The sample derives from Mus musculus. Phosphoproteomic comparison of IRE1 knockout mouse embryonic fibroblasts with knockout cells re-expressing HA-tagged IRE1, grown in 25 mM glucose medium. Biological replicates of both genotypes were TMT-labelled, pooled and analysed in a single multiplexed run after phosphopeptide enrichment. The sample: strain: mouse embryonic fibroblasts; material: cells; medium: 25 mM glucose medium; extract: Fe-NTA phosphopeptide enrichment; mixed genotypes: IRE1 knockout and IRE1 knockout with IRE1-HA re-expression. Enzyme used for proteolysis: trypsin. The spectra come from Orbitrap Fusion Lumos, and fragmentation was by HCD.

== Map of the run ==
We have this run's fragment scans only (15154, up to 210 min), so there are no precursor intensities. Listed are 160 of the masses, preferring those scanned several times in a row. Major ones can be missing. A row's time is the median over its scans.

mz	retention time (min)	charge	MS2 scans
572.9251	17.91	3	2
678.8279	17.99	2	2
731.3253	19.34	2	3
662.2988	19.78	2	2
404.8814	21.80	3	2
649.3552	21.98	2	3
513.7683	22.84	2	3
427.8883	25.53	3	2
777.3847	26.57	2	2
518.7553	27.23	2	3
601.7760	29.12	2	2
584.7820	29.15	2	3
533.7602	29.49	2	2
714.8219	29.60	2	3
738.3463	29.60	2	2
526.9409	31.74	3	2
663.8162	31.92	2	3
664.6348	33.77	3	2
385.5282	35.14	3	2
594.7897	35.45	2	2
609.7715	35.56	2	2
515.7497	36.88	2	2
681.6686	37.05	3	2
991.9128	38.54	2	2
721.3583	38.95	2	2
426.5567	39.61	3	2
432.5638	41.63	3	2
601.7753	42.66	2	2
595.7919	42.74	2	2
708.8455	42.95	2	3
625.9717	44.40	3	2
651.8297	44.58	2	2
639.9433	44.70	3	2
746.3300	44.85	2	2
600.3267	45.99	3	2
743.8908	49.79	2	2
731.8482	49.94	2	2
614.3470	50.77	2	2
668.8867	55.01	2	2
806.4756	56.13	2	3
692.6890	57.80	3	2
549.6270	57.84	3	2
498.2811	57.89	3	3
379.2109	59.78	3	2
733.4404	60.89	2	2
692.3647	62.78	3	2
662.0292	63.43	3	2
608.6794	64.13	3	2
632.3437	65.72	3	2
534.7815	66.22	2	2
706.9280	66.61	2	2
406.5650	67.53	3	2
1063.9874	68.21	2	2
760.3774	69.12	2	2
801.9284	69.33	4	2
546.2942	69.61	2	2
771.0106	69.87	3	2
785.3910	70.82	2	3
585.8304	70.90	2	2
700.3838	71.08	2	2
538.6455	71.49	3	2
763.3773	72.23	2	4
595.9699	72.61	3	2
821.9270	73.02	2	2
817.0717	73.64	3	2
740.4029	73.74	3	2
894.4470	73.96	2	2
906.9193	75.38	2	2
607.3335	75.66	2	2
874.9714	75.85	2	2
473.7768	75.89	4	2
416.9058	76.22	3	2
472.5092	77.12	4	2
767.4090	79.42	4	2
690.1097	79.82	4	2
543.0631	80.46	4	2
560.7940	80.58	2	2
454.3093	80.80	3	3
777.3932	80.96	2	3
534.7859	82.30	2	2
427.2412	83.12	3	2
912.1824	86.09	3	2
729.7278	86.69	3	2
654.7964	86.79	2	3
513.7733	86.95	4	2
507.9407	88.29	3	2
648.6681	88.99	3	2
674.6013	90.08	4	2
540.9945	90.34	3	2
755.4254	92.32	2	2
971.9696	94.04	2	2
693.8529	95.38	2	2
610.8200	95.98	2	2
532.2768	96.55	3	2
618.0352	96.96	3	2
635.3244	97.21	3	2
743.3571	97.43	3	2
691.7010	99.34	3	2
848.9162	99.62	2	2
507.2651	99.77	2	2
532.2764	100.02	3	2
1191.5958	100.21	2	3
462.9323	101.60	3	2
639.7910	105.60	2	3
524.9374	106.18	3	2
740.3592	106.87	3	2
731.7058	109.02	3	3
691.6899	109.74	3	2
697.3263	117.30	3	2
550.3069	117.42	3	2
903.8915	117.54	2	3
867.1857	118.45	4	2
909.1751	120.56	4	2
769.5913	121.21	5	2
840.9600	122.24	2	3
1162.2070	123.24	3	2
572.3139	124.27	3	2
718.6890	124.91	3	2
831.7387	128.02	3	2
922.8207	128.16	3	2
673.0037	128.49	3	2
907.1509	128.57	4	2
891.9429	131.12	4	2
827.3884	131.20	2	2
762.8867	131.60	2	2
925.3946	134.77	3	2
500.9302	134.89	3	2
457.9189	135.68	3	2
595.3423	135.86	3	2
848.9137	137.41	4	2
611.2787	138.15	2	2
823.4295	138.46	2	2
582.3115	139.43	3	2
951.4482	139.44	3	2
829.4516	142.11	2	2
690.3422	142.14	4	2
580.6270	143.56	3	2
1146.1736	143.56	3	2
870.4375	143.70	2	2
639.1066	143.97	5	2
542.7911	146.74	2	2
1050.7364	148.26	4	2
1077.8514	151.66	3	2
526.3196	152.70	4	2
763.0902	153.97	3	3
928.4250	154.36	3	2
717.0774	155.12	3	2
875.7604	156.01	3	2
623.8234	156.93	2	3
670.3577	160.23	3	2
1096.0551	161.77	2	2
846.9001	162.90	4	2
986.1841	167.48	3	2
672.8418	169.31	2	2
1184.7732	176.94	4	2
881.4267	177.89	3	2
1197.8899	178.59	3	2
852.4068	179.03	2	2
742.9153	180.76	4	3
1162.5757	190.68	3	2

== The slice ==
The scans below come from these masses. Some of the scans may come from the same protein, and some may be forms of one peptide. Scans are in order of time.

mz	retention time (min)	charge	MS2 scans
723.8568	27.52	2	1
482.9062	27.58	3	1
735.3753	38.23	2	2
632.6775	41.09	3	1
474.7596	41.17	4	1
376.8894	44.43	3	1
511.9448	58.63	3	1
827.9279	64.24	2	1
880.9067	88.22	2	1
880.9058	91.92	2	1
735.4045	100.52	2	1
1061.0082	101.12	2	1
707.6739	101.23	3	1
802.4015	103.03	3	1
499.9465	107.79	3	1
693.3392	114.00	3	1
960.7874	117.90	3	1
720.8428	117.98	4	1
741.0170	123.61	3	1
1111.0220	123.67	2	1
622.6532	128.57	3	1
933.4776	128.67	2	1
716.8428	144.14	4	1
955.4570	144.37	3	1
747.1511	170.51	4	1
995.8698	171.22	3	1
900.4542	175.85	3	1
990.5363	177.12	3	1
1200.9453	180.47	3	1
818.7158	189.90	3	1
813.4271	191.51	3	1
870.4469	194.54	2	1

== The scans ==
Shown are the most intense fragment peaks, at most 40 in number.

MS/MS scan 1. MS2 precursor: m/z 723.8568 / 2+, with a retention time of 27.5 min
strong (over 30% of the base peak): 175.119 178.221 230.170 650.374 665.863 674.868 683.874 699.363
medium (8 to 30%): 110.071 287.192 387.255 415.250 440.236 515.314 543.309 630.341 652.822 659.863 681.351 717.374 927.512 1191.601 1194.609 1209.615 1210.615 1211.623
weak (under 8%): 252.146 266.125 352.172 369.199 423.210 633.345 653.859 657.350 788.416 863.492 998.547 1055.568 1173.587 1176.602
Fragment ions: 175.119 -> y1 +R, 369.199 -> y3 +GH, 440.236 -> y4 +A, 650.374 -> y6 +PI, 287.192 -> b1 +(+229.16)-G, 415.250 -> b2 +Q, 543.309 -> b3 +Q, 630.341 -> b4 +S, 352.172 -> y3-NH3, 423.210 -> y4-NH3, 633.345 -> y6-NH3, 699.363 -> b5-H3PO4, 387.255 -> a2, 515.314 -> a3, 674.868 -> p-H3PO4²⁺, 266.125 -> internal-AGH, 110.071 -> imm. H, 230.170 -> intact tag
Best match: (+229.16)-GQQSS(+79.97)PIAGHR
Estimated confidence: high, 99%
Source protein: Structure-specific endonuclease subunit SLX4 (Slx4, Q6P1D7)

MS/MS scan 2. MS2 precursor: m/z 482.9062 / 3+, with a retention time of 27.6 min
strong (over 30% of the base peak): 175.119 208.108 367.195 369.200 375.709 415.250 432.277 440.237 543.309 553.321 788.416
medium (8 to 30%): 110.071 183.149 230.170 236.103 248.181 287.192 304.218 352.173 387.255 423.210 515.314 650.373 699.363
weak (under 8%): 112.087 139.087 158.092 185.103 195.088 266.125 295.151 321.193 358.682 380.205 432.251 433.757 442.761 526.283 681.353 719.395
The same neutral mass as scan 1, in a different charge state and at about the same time. Shared peaks include that scan's b1, b2, b3, y1, y3, y4 and y6.
Fragment ions: 175.119 -> y1 +R, 369.200 -> y3 +GH, 185.103 -> y3²⁺, 440.237 -> y4 +A, 553.321 -> y5 +I, 650.373 -> y6 +P, 287.192 -> b1 +(+229.16)-G, 415.250 -> b2 +Q, 543.309 -> b3 +Q, 158.092 -> y1-NH3, 295.151 -> y2-NH3, 352.173 -> y3-NH3, 423.210 -> y4-NH3, 719.395 -> y7-H3PO4, 526.283 -> b3-NH3, 699.363 -> b5-H3PO4, 387.255 -> a2, 515.314 -> a3, 195.088 -> internal-GH, 266.125 -> internal-AGH, 110.071 -> imm. H, 112.087 -> imm. R-NH3, 230.170 -> intact tag
Best match: (+229.16)-GQQSS(+79.97)PIAGHR
Estimated confidence: fairly high, 90%
Alternative assignments: (+229.16)-GQQS(+79.97)SPIAGHR (very low, 5%)
The fragments leave the site open.
Source protein: Structure-specific endonuclease subunit SLX4 (Slx4, Q6P1D7)

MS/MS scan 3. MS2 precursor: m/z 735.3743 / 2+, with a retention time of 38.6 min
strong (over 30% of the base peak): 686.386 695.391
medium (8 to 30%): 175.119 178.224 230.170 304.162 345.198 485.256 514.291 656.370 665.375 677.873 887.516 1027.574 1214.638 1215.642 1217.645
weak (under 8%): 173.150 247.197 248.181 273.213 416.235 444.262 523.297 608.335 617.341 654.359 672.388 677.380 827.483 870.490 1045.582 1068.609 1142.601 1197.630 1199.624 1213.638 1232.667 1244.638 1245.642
Fragment ions: 175.119 -> y1 +R, 304.162 -> y2 +E, 887.516 -> y5 +PK(+229.16)E, 444.262 -> y5²⁺, 345.198 -> b1 +(+229.16)-D, 416.235 -> b2 +A, 870.490 -> y5-NH3, 1027.574 -> y7-H3PO4, 514.291 -> y7-H3PO4²⁺, 485.256 -> b3-H3PO4, 1068.609 -> b6-H3PO4, 686.386 -> p-H3PO4²⁺, 230.170 -> intact tag
Best match: (+229.16)-DAS(+79.97)PK(+229.16)EER
Estimated confidence: high, 99%
Source protein: Probable ATP-dependent RNA helicase DDX23 (Ddx23, D3Z0M9)

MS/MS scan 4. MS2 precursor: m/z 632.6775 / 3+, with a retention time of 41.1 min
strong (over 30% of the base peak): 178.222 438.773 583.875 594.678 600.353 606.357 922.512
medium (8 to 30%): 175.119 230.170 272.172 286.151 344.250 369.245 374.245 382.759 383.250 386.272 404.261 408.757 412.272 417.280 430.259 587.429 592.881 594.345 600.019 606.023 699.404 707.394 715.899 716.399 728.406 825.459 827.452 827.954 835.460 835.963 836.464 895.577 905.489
Fragment ions: 175.119 -> y1 +R, 728.406 -> y7, 825.459 -> y8 +P, 922.512 -> y9 +P, 386.272 -> b1 +(+229.16)-R, 404.261 -> b5²⁺, 286.151 -> y2-NH3, 905.489 -> y9-NH3, 438.773 -> b6-H3PO4²⁺, 600.019 -> p-H3PO4³⁺, 230.170 -> intact tag
Best match: (+229.16)-RPPARS(+79.97)PPPASAVQR
Estimated confidence: fairly high, 90%
Source protein: Nuclear envelope pore membrane protein POM 121 (Pom121, Q8K3Z9)

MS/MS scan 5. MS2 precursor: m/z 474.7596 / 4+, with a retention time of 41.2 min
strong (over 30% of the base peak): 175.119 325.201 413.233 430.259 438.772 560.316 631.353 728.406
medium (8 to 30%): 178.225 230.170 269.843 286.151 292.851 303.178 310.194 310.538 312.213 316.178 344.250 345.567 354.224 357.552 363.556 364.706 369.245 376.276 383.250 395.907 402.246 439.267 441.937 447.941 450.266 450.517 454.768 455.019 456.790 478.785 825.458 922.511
Same neutral mass as scan 4, in a different charge state and at about the same time. Shared peaks include that scan's y1, y7, y8 and y9.
Fragment ions: 175.119 -> y1 +R, 303.178 -> y2 +Q, 402.246 -> y3 +V, 560.316 -> y5 +SA, 631.353 -> y6 +A, 316.178 -> y6²⁺, 728.406 -> y7 +P, 364.706 -> y7²⁺, 825.458 -> y8 +P, 413.233 -> y8²⁺, 922.511 -> y9 +P, 269.843 -> b5³⁺, 286.151 -> y2-NH3, 438.772 -> b6-H3PO4²⁺, 450.266 -> p-H3PO4⁴⁺, 230.170 -> intact tag, 450.517 -> p-H3PO4⁴⁺ 13C
Best match: (+229.16)-RPPARS(+79.97)PPPASAVQR
Estimated confidence: high, 99%
Source protein: Nuclear envelope pore membrane protein POM 121 (Pom121, Q8K3Z9)

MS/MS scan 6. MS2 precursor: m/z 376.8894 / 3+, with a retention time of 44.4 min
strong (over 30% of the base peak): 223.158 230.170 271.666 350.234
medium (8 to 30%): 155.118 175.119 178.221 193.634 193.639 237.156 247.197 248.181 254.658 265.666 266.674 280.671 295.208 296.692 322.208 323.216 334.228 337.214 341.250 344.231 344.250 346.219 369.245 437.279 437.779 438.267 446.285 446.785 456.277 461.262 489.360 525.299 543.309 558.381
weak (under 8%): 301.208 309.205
Fragment ions: 175.119 -> y1 +R, 193.639 -> b1²⁺ +(+229.16)-R, 237.156 -> b2²⁺ +S, 265.666 -> b3²⁺ +G, 456.277 -> b2-NH3, 230.170 -> intact tag
Best match: (+229.16)-RSGGPNRR
Estimated confidence: high, 98%
Source protein: Predicted gene, 66680 (Gm66680, A0A9L6KDW2)

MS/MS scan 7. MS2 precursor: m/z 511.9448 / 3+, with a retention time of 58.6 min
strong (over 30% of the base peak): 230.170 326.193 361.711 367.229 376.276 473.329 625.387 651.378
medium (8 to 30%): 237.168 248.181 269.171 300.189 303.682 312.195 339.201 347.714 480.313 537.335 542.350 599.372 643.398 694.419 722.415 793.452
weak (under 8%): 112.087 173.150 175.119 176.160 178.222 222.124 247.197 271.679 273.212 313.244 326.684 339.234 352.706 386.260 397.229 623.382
Fragment ions: 376.276 -> y1 +K(+229.16), 473.329 -> y2 +P, 237.168 -> y2²⁺, 367.229 -> b1 +(+229.16)-H, 480.313 -> b2 +L, 537.335 -> b3 +G, 269.171 -> b3²⁺, 651.378 -> b4 +N, 326.193 -> b4²⁺, 722.415 -> b5 +A, 361.711 -> b5²⁺, 793.452 -> b6 +A, 397.229 -> b6²⁺, 542.350 -> y3-H3PO4, 271.679 -> y3-H3PO4²⁺, 643.398 -> y4-H3PO4, 352.706 -> b5-H2O²⁺, 339.234 -> a1, 623.382 -> a4, 694.419 -> a5, 230.170 -> intact tag
Best match: (+229.16)-HLGNAATS(+79.97)PK(+229.16)
Estimated confidence: high, 99%
Source protein: Zinc finger CCCH domain-containing protein 8 (Zc3h8, Q9JJ48)

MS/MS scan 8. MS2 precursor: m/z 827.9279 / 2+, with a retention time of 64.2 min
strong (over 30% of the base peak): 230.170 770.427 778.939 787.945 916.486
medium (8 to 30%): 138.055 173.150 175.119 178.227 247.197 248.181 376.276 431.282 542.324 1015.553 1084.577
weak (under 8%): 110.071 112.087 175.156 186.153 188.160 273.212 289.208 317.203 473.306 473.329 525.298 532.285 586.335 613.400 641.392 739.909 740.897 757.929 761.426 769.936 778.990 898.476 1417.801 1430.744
Fragment ions: 175.119 -> y1 +R, 532.285 -> y5, 916.486 -> y9, 1015.553 -> y10 +V, 317.203 -> b1 +(+229.16)-S, 473.306 -> b2 +R, 898.476 -> y9-H2O, 1084.577 -> y11-H3PO4, 542.324 -> b3-H3PO4, 641.392 -> b4-H3PO4, 289.208 -> a1, 778.939 -> p-H3PO4²⁺, 112.087 -> imm. R-NH3, 230.170 -> intact tag
Best match: (+229.16)-SRS(+79.97)VPSSLQASAR
Estimated confidence: high, 99%
Source protein: U7 snRNA-associated Sm-like protein LSm11 (Lsm11, Q8BUV6)

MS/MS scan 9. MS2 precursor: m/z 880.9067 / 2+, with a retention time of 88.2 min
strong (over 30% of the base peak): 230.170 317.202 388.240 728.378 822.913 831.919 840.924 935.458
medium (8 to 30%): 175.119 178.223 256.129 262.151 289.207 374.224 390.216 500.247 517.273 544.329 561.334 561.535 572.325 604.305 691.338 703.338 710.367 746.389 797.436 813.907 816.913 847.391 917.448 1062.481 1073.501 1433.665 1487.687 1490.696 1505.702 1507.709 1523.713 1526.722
Fragment ions: 175.119 -> y1 +R, 262.151 -> y2 +S, 517.273 -> y5 +PAS, 604.305 -> y6 +S, 691.338 -> y7 +S, 935.458 -> y9 +PF, 317.202 -> b1 +(+229.16)-S, 374.224 -> b2 +G, 572.325 -> b4 +PT, 500.247 -> y5-NH3, 917.448 -> y9-H2O, 728.378 -> b6-H3PO4, 289.207 -> a1, 544.329 -> a4, 831.919 -> p-H3PO4²⁺, 256.129 -> internal-GPT, 230.170 -> intact tag
Best match: (+229.16)-SGPTSS(+79.97)PFSSPASSR
Estimated confidence: medium, 80%
Alternative assignments: (+229.16)-SGPTS(+79.97)SPFSSPASSR (very low, 20%)
The fragments leave the site open.
Source protein: Nuclear envelope pore membrane protein POM 121 (Pom121, Q8K3Z9)

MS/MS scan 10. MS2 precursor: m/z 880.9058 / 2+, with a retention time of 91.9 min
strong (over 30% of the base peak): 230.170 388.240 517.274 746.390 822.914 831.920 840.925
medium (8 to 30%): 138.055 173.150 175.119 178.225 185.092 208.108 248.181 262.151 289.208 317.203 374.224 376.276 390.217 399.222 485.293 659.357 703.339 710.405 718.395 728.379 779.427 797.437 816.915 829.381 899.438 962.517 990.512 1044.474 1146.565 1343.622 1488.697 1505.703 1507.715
Fragment ions: 175.119 -> y1 +R, 262.151 -> y2 +S, 517.274 -> y5 +PAS, 317.203 -> b1 +(+229.16)-S, 374.224 -> b2 +G, 659.357 -> b5 +PTS, 746.390 -> b6 +S, 990.512 -> b8 +PF, 728.379 -> b6-H2O, 1146.565 -> b10-H3PO4, 289.208 -> a1, 718.395 -> a6, 962.517 -> a8, 831.920 -> p-H3PO4²⁺, 230.170 -> intact tag
Best match: (+229.16)-SGPTSSPFSS(+79.97)PASSR
Estimated confidence: fairly high, 95%
Source protein: Nuclear envelope pore membrane protein POM 121 (Pom121, Q8K3Z9)

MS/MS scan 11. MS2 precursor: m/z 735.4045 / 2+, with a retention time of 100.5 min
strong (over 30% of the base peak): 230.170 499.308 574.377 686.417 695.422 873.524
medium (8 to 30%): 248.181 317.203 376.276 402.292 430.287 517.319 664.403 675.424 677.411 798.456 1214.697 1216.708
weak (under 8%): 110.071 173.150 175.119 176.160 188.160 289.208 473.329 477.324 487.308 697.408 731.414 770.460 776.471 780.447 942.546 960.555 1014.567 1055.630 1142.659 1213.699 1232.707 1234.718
Fragment ions: 376.276 -> y1 +K(+229.16), 477.324 -> y2 +T, 574.377 -> y3 +P, 675.424 -> y4 +T, 776.471 -> y5 +T, 873.524 -> y6 +P, 317.203 -> b1 +(+229.16)-S, 430.287 -> b2 +L, 942.546 -> y7-H3PO4, 1055.630 -> y8-H3PO4, 499.308 -> b3-H3PO4, 697.408 -> b5-H3PO4, 798.456 -> b6-H3PO4, 289.208 -> a1, 402.292 -> a2, 686.417 -> p-H3PO4²⁺, 230.170 -> intact tag
Best match: (+229.16)-SLS(+79.97)PTTPTK(+229.16)
Estimated confidence: high, 99%
Source protein: Structure-specific endonuclease subunit SLX4 (Slx4, Q6P1D7)

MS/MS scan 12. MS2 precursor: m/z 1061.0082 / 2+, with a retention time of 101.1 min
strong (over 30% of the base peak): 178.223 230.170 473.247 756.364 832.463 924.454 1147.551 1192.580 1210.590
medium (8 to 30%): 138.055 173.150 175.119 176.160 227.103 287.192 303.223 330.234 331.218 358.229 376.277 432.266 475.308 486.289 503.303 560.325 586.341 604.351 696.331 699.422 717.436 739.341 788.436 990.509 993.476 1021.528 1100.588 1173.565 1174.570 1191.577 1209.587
Fragment ions: 175.119 -> y1 +R, 473.247 -> y5, 756.364 -> y8 +PGE, 924.454 -> y10 +PA, 331.218 -> b1 +(+229.16)-T, 432.266 -> b2 +T, 503.303 -> b3 +A, 604.351 -> b4 +T, 717.436 -> b5 +L, 832.463 -> b6 +D, 739.341 -> y8-NH3, 993.476 -> y11-H3PO4, 1191.577 -> y13-H3PO4, 586.341 -> b4-H2O, 699.422 -> b5-H2O, 303.223 -> a1, 475.308 -> a3, 230.170 -> intact tag, 1192.580 -> y13-H3PO4 13C
Best match: (+229.16)-TTATLDPTS(+79.97)PAPGEGPSGR
Estimated confidence: fairly high, 95%
Source protein: TCF3 fusion partner homolog (Tfpt, Q3U1J1)

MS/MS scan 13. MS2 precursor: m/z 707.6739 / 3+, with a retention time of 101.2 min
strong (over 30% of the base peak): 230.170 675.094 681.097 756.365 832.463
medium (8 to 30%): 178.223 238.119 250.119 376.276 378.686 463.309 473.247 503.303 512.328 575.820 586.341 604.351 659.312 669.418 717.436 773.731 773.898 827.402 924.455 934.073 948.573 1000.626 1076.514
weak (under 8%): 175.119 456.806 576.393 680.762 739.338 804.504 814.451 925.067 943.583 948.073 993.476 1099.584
Same neutral mass as scan 12, in a different charge state and at about the same time. Recurring here: that scan's b3, b4, b5, b6, y1, y5, y8 and y10.
Fragment ions: 175.119 -> y1 +R, 473.247 -> y5, 659.312 -> y7 +GE, 756.365 -> y8 +P, 378.686 -> y8²⁺, 827.402 -> y9 +A, 924.455 -> y10 +P, 503.303 -> b3 +(+229.16)-TTA, 604.351 -> b4 +T, 717.436 -> b5 +L, 832.463 -> b6 +D, 739.338 -> y8-NH3, 993.476 -> y11-H3PO4, 586.341 -> b4-H2O, 814.451 -> b6-H2O, 1099.584 -> b9-H3PO4, 230.170 -> intact tag
Best match: (+229.16)-TTATLDPTS(+79.97)PAPGEGPSGR
Estimated confidence: fairly high, 90%
Alternative assignments: (+229.16)-TTATLDPT(+79.97)SPAPGEGPSGR (very low, 5%)
The fragments leave the site open.
Source protein: TCF3 fusion partner homolog (Tfpt, Q3U1J1)

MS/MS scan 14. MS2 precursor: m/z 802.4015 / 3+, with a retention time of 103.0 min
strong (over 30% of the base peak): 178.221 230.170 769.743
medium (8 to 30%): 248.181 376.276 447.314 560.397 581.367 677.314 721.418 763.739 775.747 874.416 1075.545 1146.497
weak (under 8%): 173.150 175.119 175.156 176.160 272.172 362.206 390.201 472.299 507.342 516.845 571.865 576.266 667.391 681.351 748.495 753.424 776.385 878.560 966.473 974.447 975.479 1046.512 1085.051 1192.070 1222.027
Fragment ions: 376.276 -> y1 +K(+229.16), 447.314 -> y2 +A, 560.397 -> y3 +L, 516.845 -> y5²⁺ +K(+229.16)D, 581.367 -> y6²⁺ +E, 667.391 -> y8²⁺ +GD, 390.201 -> b1 +(+229.16)-C(+57.02), 576.266 -> b3 +GE, 677.314 -> b4 +T, 776.385 -> b5 +V, 974.447 -> b7-H3PO4, 1146.497 -> b9-H3PO4, 874.416 -> b12-H3PO4²⁺, 966.473 -> b14-H3PO4²⁺, 362.206 -> a1, 769.743 -> p-H3PO4³⁺, 230.170 -> intact tag
Best match: (+229.16)-C(+57.02)GETVES(+79.97)GDEK(+229.16)DLAK(+229.16)
Estimated confidence: high, 99%
Source protein: Lariat debranching enzyme (Dbr1, Q923B1)

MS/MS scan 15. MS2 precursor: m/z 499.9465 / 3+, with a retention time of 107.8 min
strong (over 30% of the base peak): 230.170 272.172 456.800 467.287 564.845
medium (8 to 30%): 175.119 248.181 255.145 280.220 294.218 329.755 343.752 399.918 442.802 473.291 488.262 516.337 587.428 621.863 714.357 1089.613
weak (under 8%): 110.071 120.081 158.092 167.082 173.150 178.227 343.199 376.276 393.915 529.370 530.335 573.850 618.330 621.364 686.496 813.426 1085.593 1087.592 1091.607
Fragment ions: 175.119 -> y1 +R, 272.172 -> y2 +P, 587.428 -> b1 +(+229.16)-K(+229.16), 294.218 -> b1²⁺, 686.496 -> b2 +V, 343.752 -> b2²⁺, 456.800 -> b4²⁺ +PE, 530.335 -> b5²⁺ +F, 158.092 -> y1-NH3, 255.145 -> y2-NH3, 488.262 -> y4-H3PO4, 714.357 -> y6-H3PO4, 813.426 -> y7-H3PO4, 564.845 -> b6-H3PO4²⁺, 467.287 -> p-H3PO4³⁺, 120.081 -> imm. F, 230.170 -> intact tag
Best match: (+229.16)-K(+229.16)VPEFS(+79.97)PR
Estimated confidence: high, 99%
Source protein: Structure-specific endonuclease subunit SLX4 (Slx4, Q6P1D7)

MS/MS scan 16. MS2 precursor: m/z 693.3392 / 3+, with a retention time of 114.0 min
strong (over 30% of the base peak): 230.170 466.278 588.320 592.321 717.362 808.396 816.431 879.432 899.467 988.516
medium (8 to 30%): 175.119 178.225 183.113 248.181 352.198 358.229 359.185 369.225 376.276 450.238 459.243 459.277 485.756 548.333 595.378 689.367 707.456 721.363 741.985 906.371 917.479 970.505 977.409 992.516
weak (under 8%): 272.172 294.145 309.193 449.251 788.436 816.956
Fragment ions: 175.119 -> y1 +R, 272.172 -> y2 +P, 369.225 -> y3 +P, 466.278 -> y4 +P, 906.371 -> y8, 977.409 -> y9 +A, 358.229 -> b1 +(+229.16)-Q, 459.277 -> b2 +T, 588.320 -> b3 +E, 717.362 -> b4 +E, 816.431 -> b5 +V, 917.479 -> b6 +T, 988.516 -> b7 +A, 352.198 -> y3-NH3, 449.251 -> y4-NH3, 592.321 -> y6-H3PO4, 721.363 -> y7-H3PO4, 808.396 -> y8-H3PO4, 879.432 -> y9-H3PO4, 992.516 -> y10-H3PO4, 899.467 -> b6-H2O, 970.505 -> b7-H2O, 689.367 -> a4, 788.436 -> a5, 230.170 -> intact tag
Best match: (+229.16)-QTEEVTALASEGS(+79.97)PPPR
Estimated confidence: high, 99%
Source protein: Nuclear exosome regulator NRDE2 (Nrde2, Q80XC6)

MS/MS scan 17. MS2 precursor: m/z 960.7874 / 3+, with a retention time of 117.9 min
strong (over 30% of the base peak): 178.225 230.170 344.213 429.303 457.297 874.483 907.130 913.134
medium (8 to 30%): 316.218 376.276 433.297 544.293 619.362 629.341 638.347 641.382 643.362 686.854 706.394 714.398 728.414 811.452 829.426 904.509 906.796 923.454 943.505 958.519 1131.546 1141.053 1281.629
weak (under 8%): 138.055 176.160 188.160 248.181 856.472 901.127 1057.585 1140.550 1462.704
Fragment ions: 376.276 -> y1 +K(+229.16), 433.297 -> y2 +G, 619.362 -> y4 +GE, 706.394 -> y5 +S, 874.483 -> y7 +PA, 344.213 -> b1 +(+229.16)-N, 457.297 -> b2 +L, 641.382 -> b4 +PS, 728.414 -> b5 +S, 856.472 -> y7-H2O, 943.505 -> y8-H3PO4, 629.341 -> y11-H3PO4²⁺, 686.854 -> y12-H3PO4²⁺, 811.452 -> b6-CH4SO, 958.519 -> b7-CH4SO, 1057.585 -> b8-CH4SO, 316.218 -> a1, 429.303 -> a2, 230.170 -> intact tag
Best match: (+229.16)-NLPSSM(+15.99)FVSSDDASRS(+79.97)PASGEGK(+229.16)
Estimated confidence: fairly high, 95%
Source protein: Lariat debranching enzyme (Dbr1, Q923B1)

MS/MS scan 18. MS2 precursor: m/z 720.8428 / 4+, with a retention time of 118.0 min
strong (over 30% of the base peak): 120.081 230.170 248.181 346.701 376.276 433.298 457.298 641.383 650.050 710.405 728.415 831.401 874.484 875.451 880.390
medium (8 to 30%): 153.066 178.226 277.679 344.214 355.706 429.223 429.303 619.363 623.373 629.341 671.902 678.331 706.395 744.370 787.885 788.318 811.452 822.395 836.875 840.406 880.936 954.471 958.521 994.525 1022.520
The same neutral mass as scan 17, in a different charge state and at about the same time. Recurring here: scan 17's b2, b4, b5, y1, y2, y4, y5 and y7.
Fragment ions: 376.276 -> y1 +K(+229.16), 433.298 -> y2 +G, 619.363 -> y4 +GE, 706.395 -> y5 +S, 874.484 -> y7 +PA, 678.331 -> y11²⁺, 836.875 -> y14²⁺ +SDD, 880.390 -> y15²⁺ +S, 344.214 -> b1 +(+229.16)-N, 457.298 -> b2 +L, 641.383 -> b4 +PS, 728.415 -> b5 +S, 875.451 -> b6 +M(+15.99), 1022.520 -> b7 +F, 629.341 -> y11-H3PO4²⁺, 744.370 -> y13-H3PO4²⁺, 787.885 -> y14-H3PO4²⁺, 831.401 -> y15-H3PO4²⁺, 880.936 -> y16-H3PO4²⁺, 954.471 -> y17-H3PO4²⁺, 623.373 -> b4-H2O, 710.405 -> b5-H2O, 811.452 -> b6-CH4SO, 958.521 -> b7-CH4SO, 429.303 -> a2, 994.525 -> a7, 120.081 -> imm. F, 230.170 -> intact tag
Best match: (+229.16)-NLPSSM(+15.99)FVSSDDASRS(+79.97)PASGEGK(+229.16)
Estimated confidence: fairly high, 85%
Alternative assignments: (+229.16)-NLPSSM(+15.99)FVSSDDAS(+79.97)RSPASGEGK(+229.16) (very low, 10%)
The fragments leave the site open.
Source protein: Lariat debranching enzyme (Dbr1, Q923B1)

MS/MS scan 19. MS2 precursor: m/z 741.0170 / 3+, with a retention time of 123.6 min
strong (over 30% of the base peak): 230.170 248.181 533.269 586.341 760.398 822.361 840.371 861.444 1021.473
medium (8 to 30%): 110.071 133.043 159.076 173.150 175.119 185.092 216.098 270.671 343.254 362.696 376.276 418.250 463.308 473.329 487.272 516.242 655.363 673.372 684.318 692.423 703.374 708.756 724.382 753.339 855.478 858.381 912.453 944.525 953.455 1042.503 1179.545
Fragment ions: 175.119 -> y1 +R, 533.269 -> y5, 703.374 -> y7 +GI, 760.398 -> y8 +G, 861.444 -> y9 +T, 1021.473 -> y10 +C(+57.02), 1179.545 -> y12 +SA, 418.250 -> b2 +(+229.16)-TS, 684.318 -> b4 +S(+79.97)V, 858.381 -> b6 +SS, 1042.503 -> b8 +LA, 516.242 -> y5-NH3, 487.272 -> b3-H3PO4, 586.341 -> b4-H3PO4, 673.372 -> b5-H3PO4, 753.339 -> b5-H2O, 840.371 -> b6-H2O, 953.455 -> b7-H2O, 944.525 -> b8-H3PO4, 159.076 -> internal-AS, 185.092 -> internal-PS, 216.098 -> internal-TGG, 133.043 -> imm. C(cam), 230.170 -> intact tag
Best match: (+229.16)-TSS(+79.97)VSSLASAC(+57.02)TGGIPSSSR
Estimated confidence: fairly high, 90%
Alternative assignments: (+229.16)-TS(+79.97)SVSSLASAC(+57.02)TGGIPSSSR (very low, 5%)
The fragments leave the site open.
Source protein: Nuclear envelope pore membrane protein POM 121 (Pom121, Q8K3Z9)

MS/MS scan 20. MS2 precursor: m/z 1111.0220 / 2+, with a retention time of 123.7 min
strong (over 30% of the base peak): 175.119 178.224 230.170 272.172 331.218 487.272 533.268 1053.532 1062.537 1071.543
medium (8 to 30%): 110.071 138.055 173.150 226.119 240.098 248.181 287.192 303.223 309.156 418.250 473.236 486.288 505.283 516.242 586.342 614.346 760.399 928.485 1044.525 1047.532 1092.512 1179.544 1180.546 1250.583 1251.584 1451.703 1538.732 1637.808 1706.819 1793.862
Same neutral mass as scan 19, at another charge and at about the same time. A modification may sit on another residue here, which would move the fragments between the two sites. The peaks in common include that scan's b2, y1, y5, y8 and y12.
Fragment ions: 175.119 -> y1 +R, 533.268 -> y5, 760.399 -> y8 +GGI, 1092.512 -> y11 +AC(+57.02)T, 1179.544 -> y12 +S, 1250.583 -> y13 +A, 331.218 -> b1 +(+229.16)-T, 418.250 -> b2 +S, 505.283 -> b3 +S, 516.242 -> y5-NH3, 487.272 -> b3-H2O, 586.342 -> b4-H2O, 303.223 -> a1, 230.170 -> intact tag, 1180.546 -> y12 13C
Best match: (+229.16)-TSSVS(+79.97)SLASAC(+57.02)TGGIPSSSR
Estimated confidence: low, 60%
Alternative assignments: (+229.16)-TSSVSS(+79.97)LASAC(+57.02)TGGIPSSSR (very low, 20%); (+229.16)-TSS(+79.97)VSSLASAC(+57.02)TGGIPSSSR (very low, 10%)
The fragments leave the site open.
Source protein: Nuclear envelope pore membrane protein POM 121 (Pom121, Q8K3Z9)

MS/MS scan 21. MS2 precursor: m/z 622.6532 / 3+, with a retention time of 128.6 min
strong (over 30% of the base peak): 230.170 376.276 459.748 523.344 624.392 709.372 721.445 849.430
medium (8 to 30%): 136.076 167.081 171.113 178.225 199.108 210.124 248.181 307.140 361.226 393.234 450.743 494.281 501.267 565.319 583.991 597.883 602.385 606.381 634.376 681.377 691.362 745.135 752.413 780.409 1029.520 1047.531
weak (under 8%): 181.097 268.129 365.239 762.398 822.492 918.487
Fragment ions: 376.276 -> y1 +K(+229.16), 523.344 -> y2 +F, 624.392 -> y3 +T, 721.445 -> y4 +P, 361.226 -> y4²⁺, 822.492 -> y5 +T, 393.234 -> b1 +(+229.16)-Y, 494.281 -> b2 +T, 565.319 -> b3 +A, 709.372 -> b5 +GS, 780.409 -> b6 +A, 606.381 -> y3-H2O, 691.362 -> b5-H2O, 762.398 -> b6-H2O, 849.430 -> b7-H3PO4, 1047.531 -> b9-H3PO4, 365.239 -> a1, 681.377 -> a5, 752.413 -> a6, 171.113 -> internal-PT-CO, 181.097 -> internal-PT-H2O, 199.108 -> internal-PT, 136.076 -> imm. Y, 230.170 -> intact tag
Best match: (+229.16)-YTAGSAS(+79.97)PTPTFK(+229.16)
Estimated confidence: high, 98%
Source protein: Bridge-like lipid transfer protein family member 1 (Bltp1, A2AAE1)

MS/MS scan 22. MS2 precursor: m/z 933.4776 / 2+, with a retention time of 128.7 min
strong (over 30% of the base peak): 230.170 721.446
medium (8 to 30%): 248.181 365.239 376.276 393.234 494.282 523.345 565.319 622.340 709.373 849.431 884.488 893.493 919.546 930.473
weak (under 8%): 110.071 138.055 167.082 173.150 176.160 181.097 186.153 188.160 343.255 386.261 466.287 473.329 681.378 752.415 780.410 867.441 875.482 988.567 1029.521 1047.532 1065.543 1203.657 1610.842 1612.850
Same neutral mass as scan 21, in a different charge state and at about the same time. Recurring here: scan 21's b1, b2, b3, b5, b6, y1, y2 and y4.
Fragment ions: 376.276 -> y1 +K(+229.16), 523.345 -> y2 +F, 721.446 -> y4 +PT, 919.546 -> y6 +PT, 393.234 -> b1 +(+229.16)-Y, 494.282 -> b2 +T, 565.319 -> b3 +A, 622.340 -> b4 +G, 709.373 -> b5 +S, 780.410 -> b6 +A, 988.567 -> y7-H3PO4, 1203.657 -> y10-H3PO4, 849.431 -> b7-H3PO4, 1047.532 -> b9-H3PO4, 365.239 -> a1, 466.287 -> a2, 681.378 -> a5, 752.415 -> a6, 884.488 -> p-H3PO4²⁺, 230.170 -> intact tag
Best match: (+229.16)-YTAGSAS(+79.97)PTPTFK(+229.16)
Estimated confidence: fairly high, 90%
Alternative assignments: (+229.16)-YTAGSASPT(+79.97)PTFK(+229.16) (very low, 10%)
The fragments leave the site open.
Source protein: Bridge-like lipid transfer protein family member 1 (Bltp1, A2AAE1)

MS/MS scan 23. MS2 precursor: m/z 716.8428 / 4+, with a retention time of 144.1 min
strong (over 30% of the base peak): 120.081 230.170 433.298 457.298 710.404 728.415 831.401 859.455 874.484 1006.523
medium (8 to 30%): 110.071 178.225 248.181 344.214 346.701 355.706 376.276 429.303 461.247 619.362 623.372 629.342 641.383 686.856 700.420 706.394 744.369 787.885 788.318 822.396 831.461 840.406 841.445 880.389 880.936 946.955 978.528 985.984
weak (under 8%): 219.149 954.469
Compared with scan 17, the neutral mass is about 16.00 Da lighter. The peaks in common include that scan's b2, b4, b5, y1, y2, y4, y5 and y7.
Fragment ions: 376.276 -> y1 +K(+229.16), 433.298 -> y2 +G, 619.362 -> y4 +GE, 706.394 -> y5 +S, 874.484 -> y7 +PA, 880.389 -> y15²⁺, 344.214 -> b1 +(+229.16)-N, 457.298 -> b2 +L, 641.383 -> b4 +PS, 728.415 -> b5 +S, 859.455 -> b6 +M, 1006.523 -> b7 +F, 629.342 -> y11-H3PO4²⁺, 686.856 -> y12-H3PO4²⁺, 744.369 -> y13-H3PO4²⁺, 787.885 -> y14-H3PO4²⁺, 831.401 -> y15-H3PO4²⁺, 880.936 -> y16-H3PO4²⁺, 954.469 -> y17-H3PO4²⁺, 623.372 -> b4-H2O, 710.404 -> b5-H2O, 841.445 -> b6-H2O, 946.955 -> b16-H3PO4²⁺, 429.303 -> a2, 700.420 -> a5, 831.461 -> a6, 978.528 -> a7, 120.081 -> imm. F, 230.170 -> intact tag
Best match: (+229.16)-NLPSSMFVSSDDASRS(+79.97)PASGEGK(+229.16)
Estimated confidence: medium, 80%
Alternative assignments: (+229.16)-NLPSSMFVSSDDAS(+79.97)RSPASGEGK(+229.16) (very low, 20%)
The fragments leave the site open.
Source protein: Lariat debranching enzyme (Dbr1, Q923B1)

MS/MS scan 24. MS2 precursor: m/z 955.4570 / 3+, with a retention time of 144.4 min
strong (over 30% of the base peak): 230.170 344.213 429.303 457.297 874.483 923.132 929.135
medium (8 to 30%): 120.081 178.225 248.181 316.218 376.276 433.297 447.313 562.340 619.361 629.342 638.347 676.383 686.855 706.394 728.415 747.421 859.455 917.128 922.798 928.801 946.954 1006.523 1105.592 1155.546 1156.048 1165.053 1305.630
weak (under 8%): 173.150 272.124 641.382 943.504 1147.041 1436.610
Compared with scan 17, the neutral mass is about 15.99 Da lighter. Recurring here: that scan's b2, b4, b5, y1, y2, y4, y5 and y7.
Fragment ions: 376.276 -> y1 +K(+229.16), 433.297 -> y2 +G, 562.340 -> y3 +E, 619.361 -> y4 +G, 706.394 -> y5 +S, 874.483 -> y7 +PA, 344.213 -> b1 +(+229.16)-N, 457.297 -> b2 +L, 641.382 -> b4 +PS, 728.415 -> b5 +S, 859.455 -> b6 +M, 1006.523 -> b7 +F, 1105.592 -> b8 +V, 943.504 -> y8-H3PO4, 629.342 -> y11-H3PO4²⁺, 686.855 -> y12-H3PO4²⁺, 1155.546 -> y21-H3PO4²⁺, 946.954 -> b16-H3PO4²⁺, 316.218 -> a1, 429.303 -> a2, 922.798 -> p-H3PO4³⁺, 272.124 -> internal-PSS, 120.081 -> imm. F, 230.170 -> intact tag, 1156.048 -> y21-H3PO4²⁺ 13C
Best match: (+229.16)-NLPSSMFVSSDDASRS(+79.97)PASGEGK(+229.16)
Estimated confidence: fairly high, 90%
Alternative assignments: (+229.16)-NLPSSMFVSSDDAS(+79.97)RSPASGEGK(+229.16) (very low, 5%)
The fragments leave the site open.
Source protein: Lariat debranching enzyme (Dbr1, Q923B1)

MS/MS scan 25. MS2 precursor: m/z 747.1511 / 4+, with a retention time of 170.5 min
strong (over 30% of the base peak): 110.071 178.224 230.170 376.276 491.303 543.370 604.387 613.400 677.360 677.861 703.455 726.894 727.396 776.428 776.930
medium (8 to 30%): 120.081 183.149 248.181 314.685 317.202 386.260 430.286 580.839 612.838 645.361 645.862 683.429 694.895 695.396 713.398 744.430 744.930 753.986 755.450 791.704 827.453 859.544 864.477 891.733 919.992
Fragment ions: 376.276 -> y1 +K(+229.16), 491.303 -> y2 +D, 604.387 -> y3 +L, 703.455 -> y4 +V, 859.544 -> y6 +GV, 612.838 -> b6²⁺, 677.360 -> b7²⁺ +E, 726.894 -> b8²⁺ +V, 776.428 -> b9²⁺ +V, 120.081 -> imm. F, 230.170 -> intact tag, 677.861 -> b7²⁺ 13C, 727.396 -> b8²⁺ 13C, 776.930 -> b9²⁺ 13C
Best match: (+229.16)-EK(+229.16)M(+15.99)FVDEVVTGQEC(+57.02)GVVLDK(+229.16)
Estimated confidence: fairly high, 90%
Source protein: Alanine--tRNA ligase, cytoplasmic (Aars1, Q8BGQ7)

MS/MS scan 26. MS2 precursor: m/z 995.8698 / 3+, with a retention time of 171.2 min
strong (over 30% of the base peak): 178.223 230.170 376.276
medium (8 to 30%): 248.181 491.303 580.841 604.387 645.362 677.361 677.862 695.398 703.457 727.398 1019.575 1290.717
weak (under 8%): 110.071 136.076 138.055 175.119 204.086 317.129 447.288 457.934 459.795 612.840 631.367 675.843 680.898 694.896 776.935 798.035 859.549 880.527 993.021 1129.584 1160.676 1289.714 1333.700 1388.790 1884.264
The same neutral mass as scan 25, at another charge. Shared peaks include that scan's b6²⁺, b7²⁺, y1, y2, y3, y4 and y6.
Fragment ions: 376.276 -> y1 +K(+229.16), 491.303 -> y2 +D, 604.387 -> y3 +L, 703.457 -> y4 +V, 859.549 -> y6 +GV, 1019.575 -> y7 +C(+57.02), 1333.700 -> y10 +GQE, 612.840 -> b6²⁺, 677.361 -> b7²⁺ +E, 1160.676 -> b6-CH4SO, 1289.714 -> b7-CH4SO, 1388.790 -> b8-CH4SO, 317.129 -> internal-C(+57.02)GV, 230.170 -> intact tag, 677.862 -> b7²⁺ 13C, 1290.717 -> b7-CH4SO 13C
Best match: (+229.16)-EK(+229.16)M(+15.99)FVDEVVTGQEC(+57.02)GVVLDK(+229.16)
Estimated confidence: fairly high, 90%
Source protein: Alanine--tRNA ligase, cytoplasmic (Aars1, Q8BGQ7)

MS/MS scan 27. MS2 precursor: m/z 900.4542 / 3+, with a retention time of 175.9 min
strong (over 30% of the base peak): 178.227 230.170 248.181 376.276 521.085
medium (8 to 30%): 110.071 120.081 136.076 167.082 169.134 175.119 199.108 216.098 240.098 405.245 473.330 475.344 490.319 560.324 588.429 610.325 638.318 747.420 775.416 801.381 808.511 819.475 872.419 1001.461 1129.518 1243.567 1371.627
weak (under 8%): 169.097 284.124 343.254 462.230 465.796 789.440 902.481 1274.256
Fragment ions: 376.276 -> y1 +K(+229.16), 475.344 -> y2 +V, 588.429 -> y3 +L, 808.511 -> y5 +GY, 638.318 -> b3 +(+229.16)-TC(+57.02)F, 801.381 -> b4 +Y, 872.419 -> b5 +A, 1001.461 -> b6 +E, 1129.518 -> b7 +Q, 1243.567 -> b9 +GG, 1371.627 -> b10 +Q, 610.325 -> a3, 120.081 -> imm. F, 136.076 -> imm. Y, 230.170 -> intact tag
Best match: (+229.16)-TC(+57.02)FYAEQGGQIYDEGYLVK(+229.16)
Estimated confidence: high, 99%
Source protein: Alanine--tRNA ligase, cytoplasmic (Aars1, Q8BGQ7)

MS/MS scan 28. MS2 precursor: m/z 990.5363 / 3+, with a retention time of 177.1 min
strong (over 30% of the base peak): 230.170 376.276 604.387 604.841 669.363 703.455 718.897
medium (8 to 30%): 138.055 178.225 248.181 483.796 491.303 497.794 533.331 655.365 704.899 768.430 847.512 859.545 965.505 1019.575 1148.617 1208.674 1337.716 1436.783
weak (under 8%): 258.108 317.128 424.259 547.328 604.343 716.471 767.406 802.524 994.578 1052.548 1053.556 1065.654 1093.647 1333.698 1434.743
Relative to scan 25, the neutral mass is about 15.99 Da lighter. Shared peaks include that scan's y1, y2, y3, y4 and y6. Shifted by that mass, divided by the ion's charge: that scan's b6²⁺ to 604.841, b7²⁺ to 669.363, b8²⁺ to 718.897, b9²⁺ to 768.430.
Fragment ions: 376.276 -> y1 +K(+229.16), 491.303 -> y2 +D, 604.387 -> y3 +L, 703.455 -> y4 +V, 802.524 -> y5 +V, 859.545 -> y6 +G, 1019.575 -> y7 +C(+57.02), 1148.617 -> y8 +E, 1333.698 -> y10 +GQ, 1434.743 -> y11 +T, 767.406 -> y12²⁺ +V, 716.471 -> b2 +(+229.16)-EK(+229.16), 847.512 -> b3 +M, 424.259 -> b3²⁺, 994.578 -> b4 +F, 497.794 -> b4²⁺, 1093.647 -> b5 +V, 547.328 -> b5²⁺, 1208.674 -> b6 +D, 604.841 -> b6²⁺, 1337.716 -> b7 +E, 669.363 -> b7²⁺, 1436.783 -> b8 +V, 718.897 -> b8²⁺, 768.430 -> b9²⁺ +V, 1065.654 -> a5, 258.108 -> internal-QE, 317.128 -> internal-C(+57.02)GV, 230.170 -> intact tag
Best match: (+229.16)-EK(+229.16)MFVDEVVTGQEC(+57.02)GVVLDK(+229.16)
Estimated confidence: high, 99%
Source protein: Alanine--tRNA ligase, cytoplasmic (Aars1, Q8BGQ7)

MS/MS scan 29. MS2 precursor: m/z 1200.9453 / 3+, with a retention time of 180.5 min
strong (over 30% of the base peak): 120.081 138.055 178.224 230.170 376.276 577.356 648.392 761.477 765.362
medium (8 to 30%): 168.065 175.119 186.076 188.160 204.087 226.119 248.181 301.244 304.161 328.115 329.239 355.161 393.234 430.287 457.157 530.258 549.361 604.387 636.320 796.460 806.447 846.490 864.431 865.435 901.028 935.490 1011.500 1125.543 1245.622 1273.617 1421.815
Fragment ions: 376.276 -> y1 +K(+229.16), 604.387 -> y3 +EV, 806.447 -> y5 +SD, 935.490 -> y6 +E, 901.028 -> y12²⁺, 329.239 -> b1 +(+229.16)-V, 430.287 -> b2 +T, 577.356 -> b3 +F, 648.392 -> b4 +A, 761.477 -> b5 +L, 301.244 -> a1, 549.361 -> a3, 328.115 -> internal-PDD, 457.157 -> internal-PDDE, 120.081 -> imm. F, 230.170 -> intact tag
Best match: (+229.16)-VTFALPDDEAEDTS(+79.97)PLAVK(+229.16)QESDEVK(+229.16)
Estimated confidence: medium, 75%
Alternative assignments: (+229.16)-VTFALPDDEAEDT(+79.97)SPLAVK(+229.16)QESDEVK(+229.16) (very low, 15%)
The fragments leave the site open.
Source protein: U3 small nucleolar ribonucleoprotein protein MPP10 (Mphosph10, Q810V0)

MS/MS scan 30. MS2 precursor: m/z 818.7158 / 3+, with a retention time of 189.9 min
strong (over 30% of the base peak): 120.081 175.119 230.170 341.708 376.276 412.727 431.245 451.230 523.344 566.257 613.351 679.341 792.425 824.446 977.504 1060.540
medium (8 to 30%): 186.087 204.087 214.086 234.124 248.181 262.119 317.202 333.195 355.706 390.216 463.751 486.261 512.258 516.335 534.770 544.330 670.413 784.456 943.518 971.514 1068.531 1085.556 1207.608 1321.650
Fragment ions: 175.119 -> y1 +R, 451.230 -> y3 +FE, 566.257 -> y4 +D, 679.341 -> y5 +L, 792.425 -> y6 +L, 977.504 -> y8 +GQ, 317.202 -> b1 +(+229.16)-S, 431.245 -> b2 +N, 544.330 -> b3 +I, 1060.540 -> y9-CH4SO, 1207.608 -> y10-CH4SO, 1321.650 -> y11-CH4SO, 613.351 -> b4-H3PO4, 824.446 -> b6-H3PO4, 971.514 -> b7-H3PO4, 1085.556 -> b8-H3PO4, 516.335 -> a3, 186.087 -> internal-GQ, 234.124 -> internal-NF-CO, 262.119 -> internal-NF, 120.081 -> imm. F, 230.170 -> intact tag
Best match: (+229.16)-SNIS(+79.97)PNFNFM(+15.99)GQLLDFER
Estimated confidence: high, 99%
Source protein: Dual specificity protein phosphatase 7 (Dusp7, Q91Z46) (or a close relative)

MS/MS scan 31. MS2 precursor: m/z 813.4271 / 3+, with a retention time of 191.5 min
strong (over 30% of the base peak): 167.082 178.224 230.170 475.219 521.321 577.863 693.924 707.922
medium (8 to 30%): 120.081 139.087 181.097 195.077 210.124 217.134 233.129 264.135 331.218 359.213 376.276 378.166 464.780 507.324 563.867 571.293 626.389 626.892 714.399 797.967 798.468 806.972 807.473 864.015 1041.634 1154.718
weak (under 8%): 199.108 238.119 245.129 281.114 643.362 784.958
Fragment ions: 281.114 -> y2 +FD, 378.166 -> y3 +P, 475.219 -> y4 +P, 359.213 -> b1 +(+229.16)-E, 571.293 -> b3 +PD, 464.780 -> b4²⁺ +K(+229.16), 1041.634 -> b5 +L, 521.321 -> b5²⁺, 1154.718 -> b6 +L, 577.863 -> b6²⁺, 626.389 -> b7²⁺ +P, 707.922 -> b8²⁺ +Y, 806.972 -> b10²⁺ +PT, 797.967 -> b10-H2O²⁺, 331.218 -> a1, 181.097 -> internal-PT-H2O, 199.108 -> internal-PT, 217.134 -> internal-PF-CO, 245.129 -> internal-PF, 120.081 -> imm. F, 230.170 -> intact tag, 626.892 -> b7²⁺ 13C, 798.468 -> b10-H2O²⁺ 13C, 807.473 -> b10²⁺ 13C
Best match: (+229.16)-EPDK(+229.16)LLPYPTLAS(+79.97)PPFD
Estimated confidence: fairly high, 85%
Alternative assignments: (+229.16)-EPDK(+229.16)LLPYPT(+79.97)LASPPFD (very low, 10%)
The fragments leave the site open.
Source protein: TCF3 fusion partner homolog (Tfpt, Q3U1J1)

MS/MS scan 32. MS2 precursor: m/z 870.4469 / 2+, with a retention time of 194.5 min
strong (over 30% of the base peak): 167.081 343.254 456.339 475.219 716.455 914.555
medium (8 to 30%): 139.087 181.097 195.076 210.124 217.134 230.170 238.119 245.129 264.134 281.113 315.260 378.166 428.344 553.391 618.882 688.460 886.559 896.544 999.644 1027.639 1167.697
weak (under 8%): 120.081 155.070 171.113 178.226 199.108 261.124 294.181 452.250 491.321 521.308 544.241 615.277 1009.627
Relative to scan 31, this peptide measures about 698.38 Da lighter. The peaks in common include scan 31's y2, y3 and y4. Moved by the same mass: scan 31's b5 to 343.254 (b1 here), b6 to 456.339 (b2 here).
Fragment ions: 281.113 -> y2 +FD, 378.166 -> y3 +P, 475.219 -> y4 +P, 343.254 -> b1 +(+229.16)-L, 456.339 -> b2 +L, 553.391 -> b3 +P, 716.455 -> b4 +Y, 914.555 -> b6 +PT, 1027.639 -> b7 +L, 544.241 -> y5-H3PO4, 615.277 -> y6-H3PO4, 896.544 -> b6-H2O, 1009.627 -> b7-H2O, 1167.697 -> b9-H3PO4, 315.260 -> a1, 428.344 -> a2, 688.460 -> a4, 886.559 -> a6, 999.644 -> a7, 171.113 -> internal-PT-CO, 181.097 -> internal-PT-H2O, 199.108 -> internal-PT, 217.134 -> internal-PF-CO, 245.129 -> internal-PF, 261.124 -> internal-PY, 120.081 -> imm. F, 230.170 -> intact tag
Best match: (+229.16)-LLPYPTLAS(+79.97)PPFD
Estimated confidence: high, 99%
Source protein: TCF3 fusion partner homolog (Tfpt, Q3U1J1)

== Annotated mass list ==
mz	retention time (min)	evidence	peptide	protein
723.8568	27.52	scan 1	(+229.16)-GQQSS(+79.97)PIAGHR	Slx4
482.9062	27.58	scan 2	(+229.16)-GQQSS(+79.97)PIAGHR (site uncertain)	Slx4
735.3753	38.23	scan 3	(+229.16)-DAS(+79.97)PK(+229.16)EER	Ddx23
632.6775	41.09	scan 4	(+229.16)-RPPARS(+79.97)PPPASAVQR	Pom121
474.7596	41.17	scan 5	(+229.16)-RPPARS(+79.97)PPPASAVQR	Pom121
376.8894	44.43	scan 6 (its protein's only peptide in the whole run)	(+229.16)-RSGGPNRR	Predicted gene, 66680 (A0A9L6KDW2) (rests on one peptide)
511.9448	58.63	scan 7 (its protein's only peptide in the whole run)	(+229.16)-HLGNAATS(+79.97)PK(+229.16)	Zc3h8 (rests on one peptide)
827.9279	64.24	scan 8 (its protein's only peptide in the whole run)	(+229.16)-SRS(+79.97)VPSSLQASAR	Lsm11 (rests on one peptide)
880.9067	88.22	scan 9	(+229.16)-SGPTSS(+79.97)PFSSPASSR (site uncertain)	Pom121
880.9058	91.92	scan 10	(+229.16)-SGPTSSPFSS(+79.97)PASSR	Pom121
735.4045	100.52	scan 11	(+229.16)-SLS(+79.97)PTTPTK(+229.16)	Slx4
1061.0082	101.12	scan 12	(+229.16)-TTATLDPTS(+79.97)PAPGEGPSGR	Tfpt
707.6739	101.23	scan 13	(+229.16)-TTATLDPTS(+79.97)PAPGEGPSGR (site uncertain)	Tfpt
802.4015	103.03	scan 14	(+229.16)-C(+57.02)GETVES(+79.97)GDEK(+229.16)DLAK(+229.16)	Dbr1
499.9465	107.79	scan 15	(+229.16)-K(+229.16)VPEFS(+79.97)PR	Slx4
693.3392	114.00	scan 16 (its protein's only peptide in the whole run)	(+229.16)-QTEEVTALASEGS(+79.97)PPPR	Nrde2 (rests on one peptide)
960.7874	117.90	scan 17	(+229.16)-NLPSSM(+15.99)FVSSDDASRS(+79.97)PASGEGK(+229.16)	Dbr1
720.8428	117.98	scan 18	(+229.16)-NLPSSM(+15.99)FVSSDDASRS(+79.97)PASGEGK(+229.16) (site uncertain)	Dbr1
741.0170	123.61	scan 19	(+229.16)-TSS(+79.97)VSSLASAC(+57.02)TGGIPSSSR (site uncertain)	Pom121
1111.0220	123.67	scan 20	(+229.16)-TSSVS(+79.97)SLASAC(+57.02)TGGIPSSSR (site uncertain)	Pom121
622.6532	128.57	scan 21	(+229.16)-YTAGSAS(+79.97)PTPTFK(+229.16)	Bltp1
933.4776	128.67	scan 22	(+229.16)-YTAGSAS(+79.97)PTPTFK(+229.16) (site uncertain)	Bltp1
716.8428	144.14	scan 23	(+229.16)-NLPSSMFVSSDDASRS(+79.97)PASGEGK(+229.16) (site uncertain)	Dbr1
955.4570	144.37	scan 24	(+229.16)-NLPSSMFVSSDDASRS(+79.97)PASGEGK(+229.16) (site uncertain)	Dbr1
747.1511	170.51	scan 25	(+229.16)-EK(+229.16)M(+15.99)FVDEVVTGQEC(+57.02)GVVLDK(+229.16)	Aars1
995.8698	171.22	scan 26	(+229.16)-EK(+229.16)M(+15.99)FVDEVVTGQEC(+57.02)GVVLDK(+229.16)	Aars1
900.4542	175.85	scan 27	(+229.16)-TC(+57.02)FYAEQGGQIYDEGYLVK(+229.16)	Aars1
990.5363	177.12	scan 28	(+229.16)-EK(+229.16)MFVDEVVTGQEC(+57.02)GVVLDK(+229.16)	Aars1
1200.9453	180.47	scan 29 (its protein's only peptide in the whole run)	(+229.16)-VTFALPDDEAEDTS(+79.97)PLAVK(+229.16)QESDEVK(+229.16) (site uncertain)	Mphosph10 (rests on one peptide)
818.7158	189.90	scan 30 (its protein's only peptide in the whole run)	(+229.16)-SNIS(+79.97)PNFNFM(+15.99)GQLLDFER	Dusp7 (or a close relative) (rests on one peptide)
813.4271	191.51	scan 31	(+229.16)-EPDK(+229.16)LLPYPTLAS(+79.97)PPFD (site uncertain)	Tfpt
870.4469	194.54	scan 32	(+229.16)-LLPYPTLAS(+79.97)PPFD	Tfpt

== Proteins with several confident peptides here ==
- Scans 1, 2, 11 and 15: 3 peptides of Structure-specific endonuclease subunit SLX4 (Slx4, Q6P1D7). These scans cover residues 878-886, 905-915 and 983-990 of its 1565 residues.
- Scans 4, 5, 9, 10, 19 and 20: 3 peptides of Nuclear envelope pore membrane protein POM 121 (Pom121, Q8K3Z9). These scans cover residues 154-168, 365-384 and 404-418 of its 1200 residues.
- Scans 12, 13, 31 and 32: 3 peptides of TCF3 fusion partner homolog (Tfpt, Q3U1J1). These scans cover residues 172-190 and 243-259 of its 259 residues.
- Scans 14, 17, 18, 23 and 24: 2 peptides of Lariat debranching enzyme (Dbr1, Q923B1). These scans cover residues 476-513 of its 550 residues.
- Scans 25, 26, 27 and 28: 2 peptides of Alanine--tRNA ligase, cytoplasmic (Aars1, Q8BGQ7). These scans cover residues 512-550 of its 968 residues.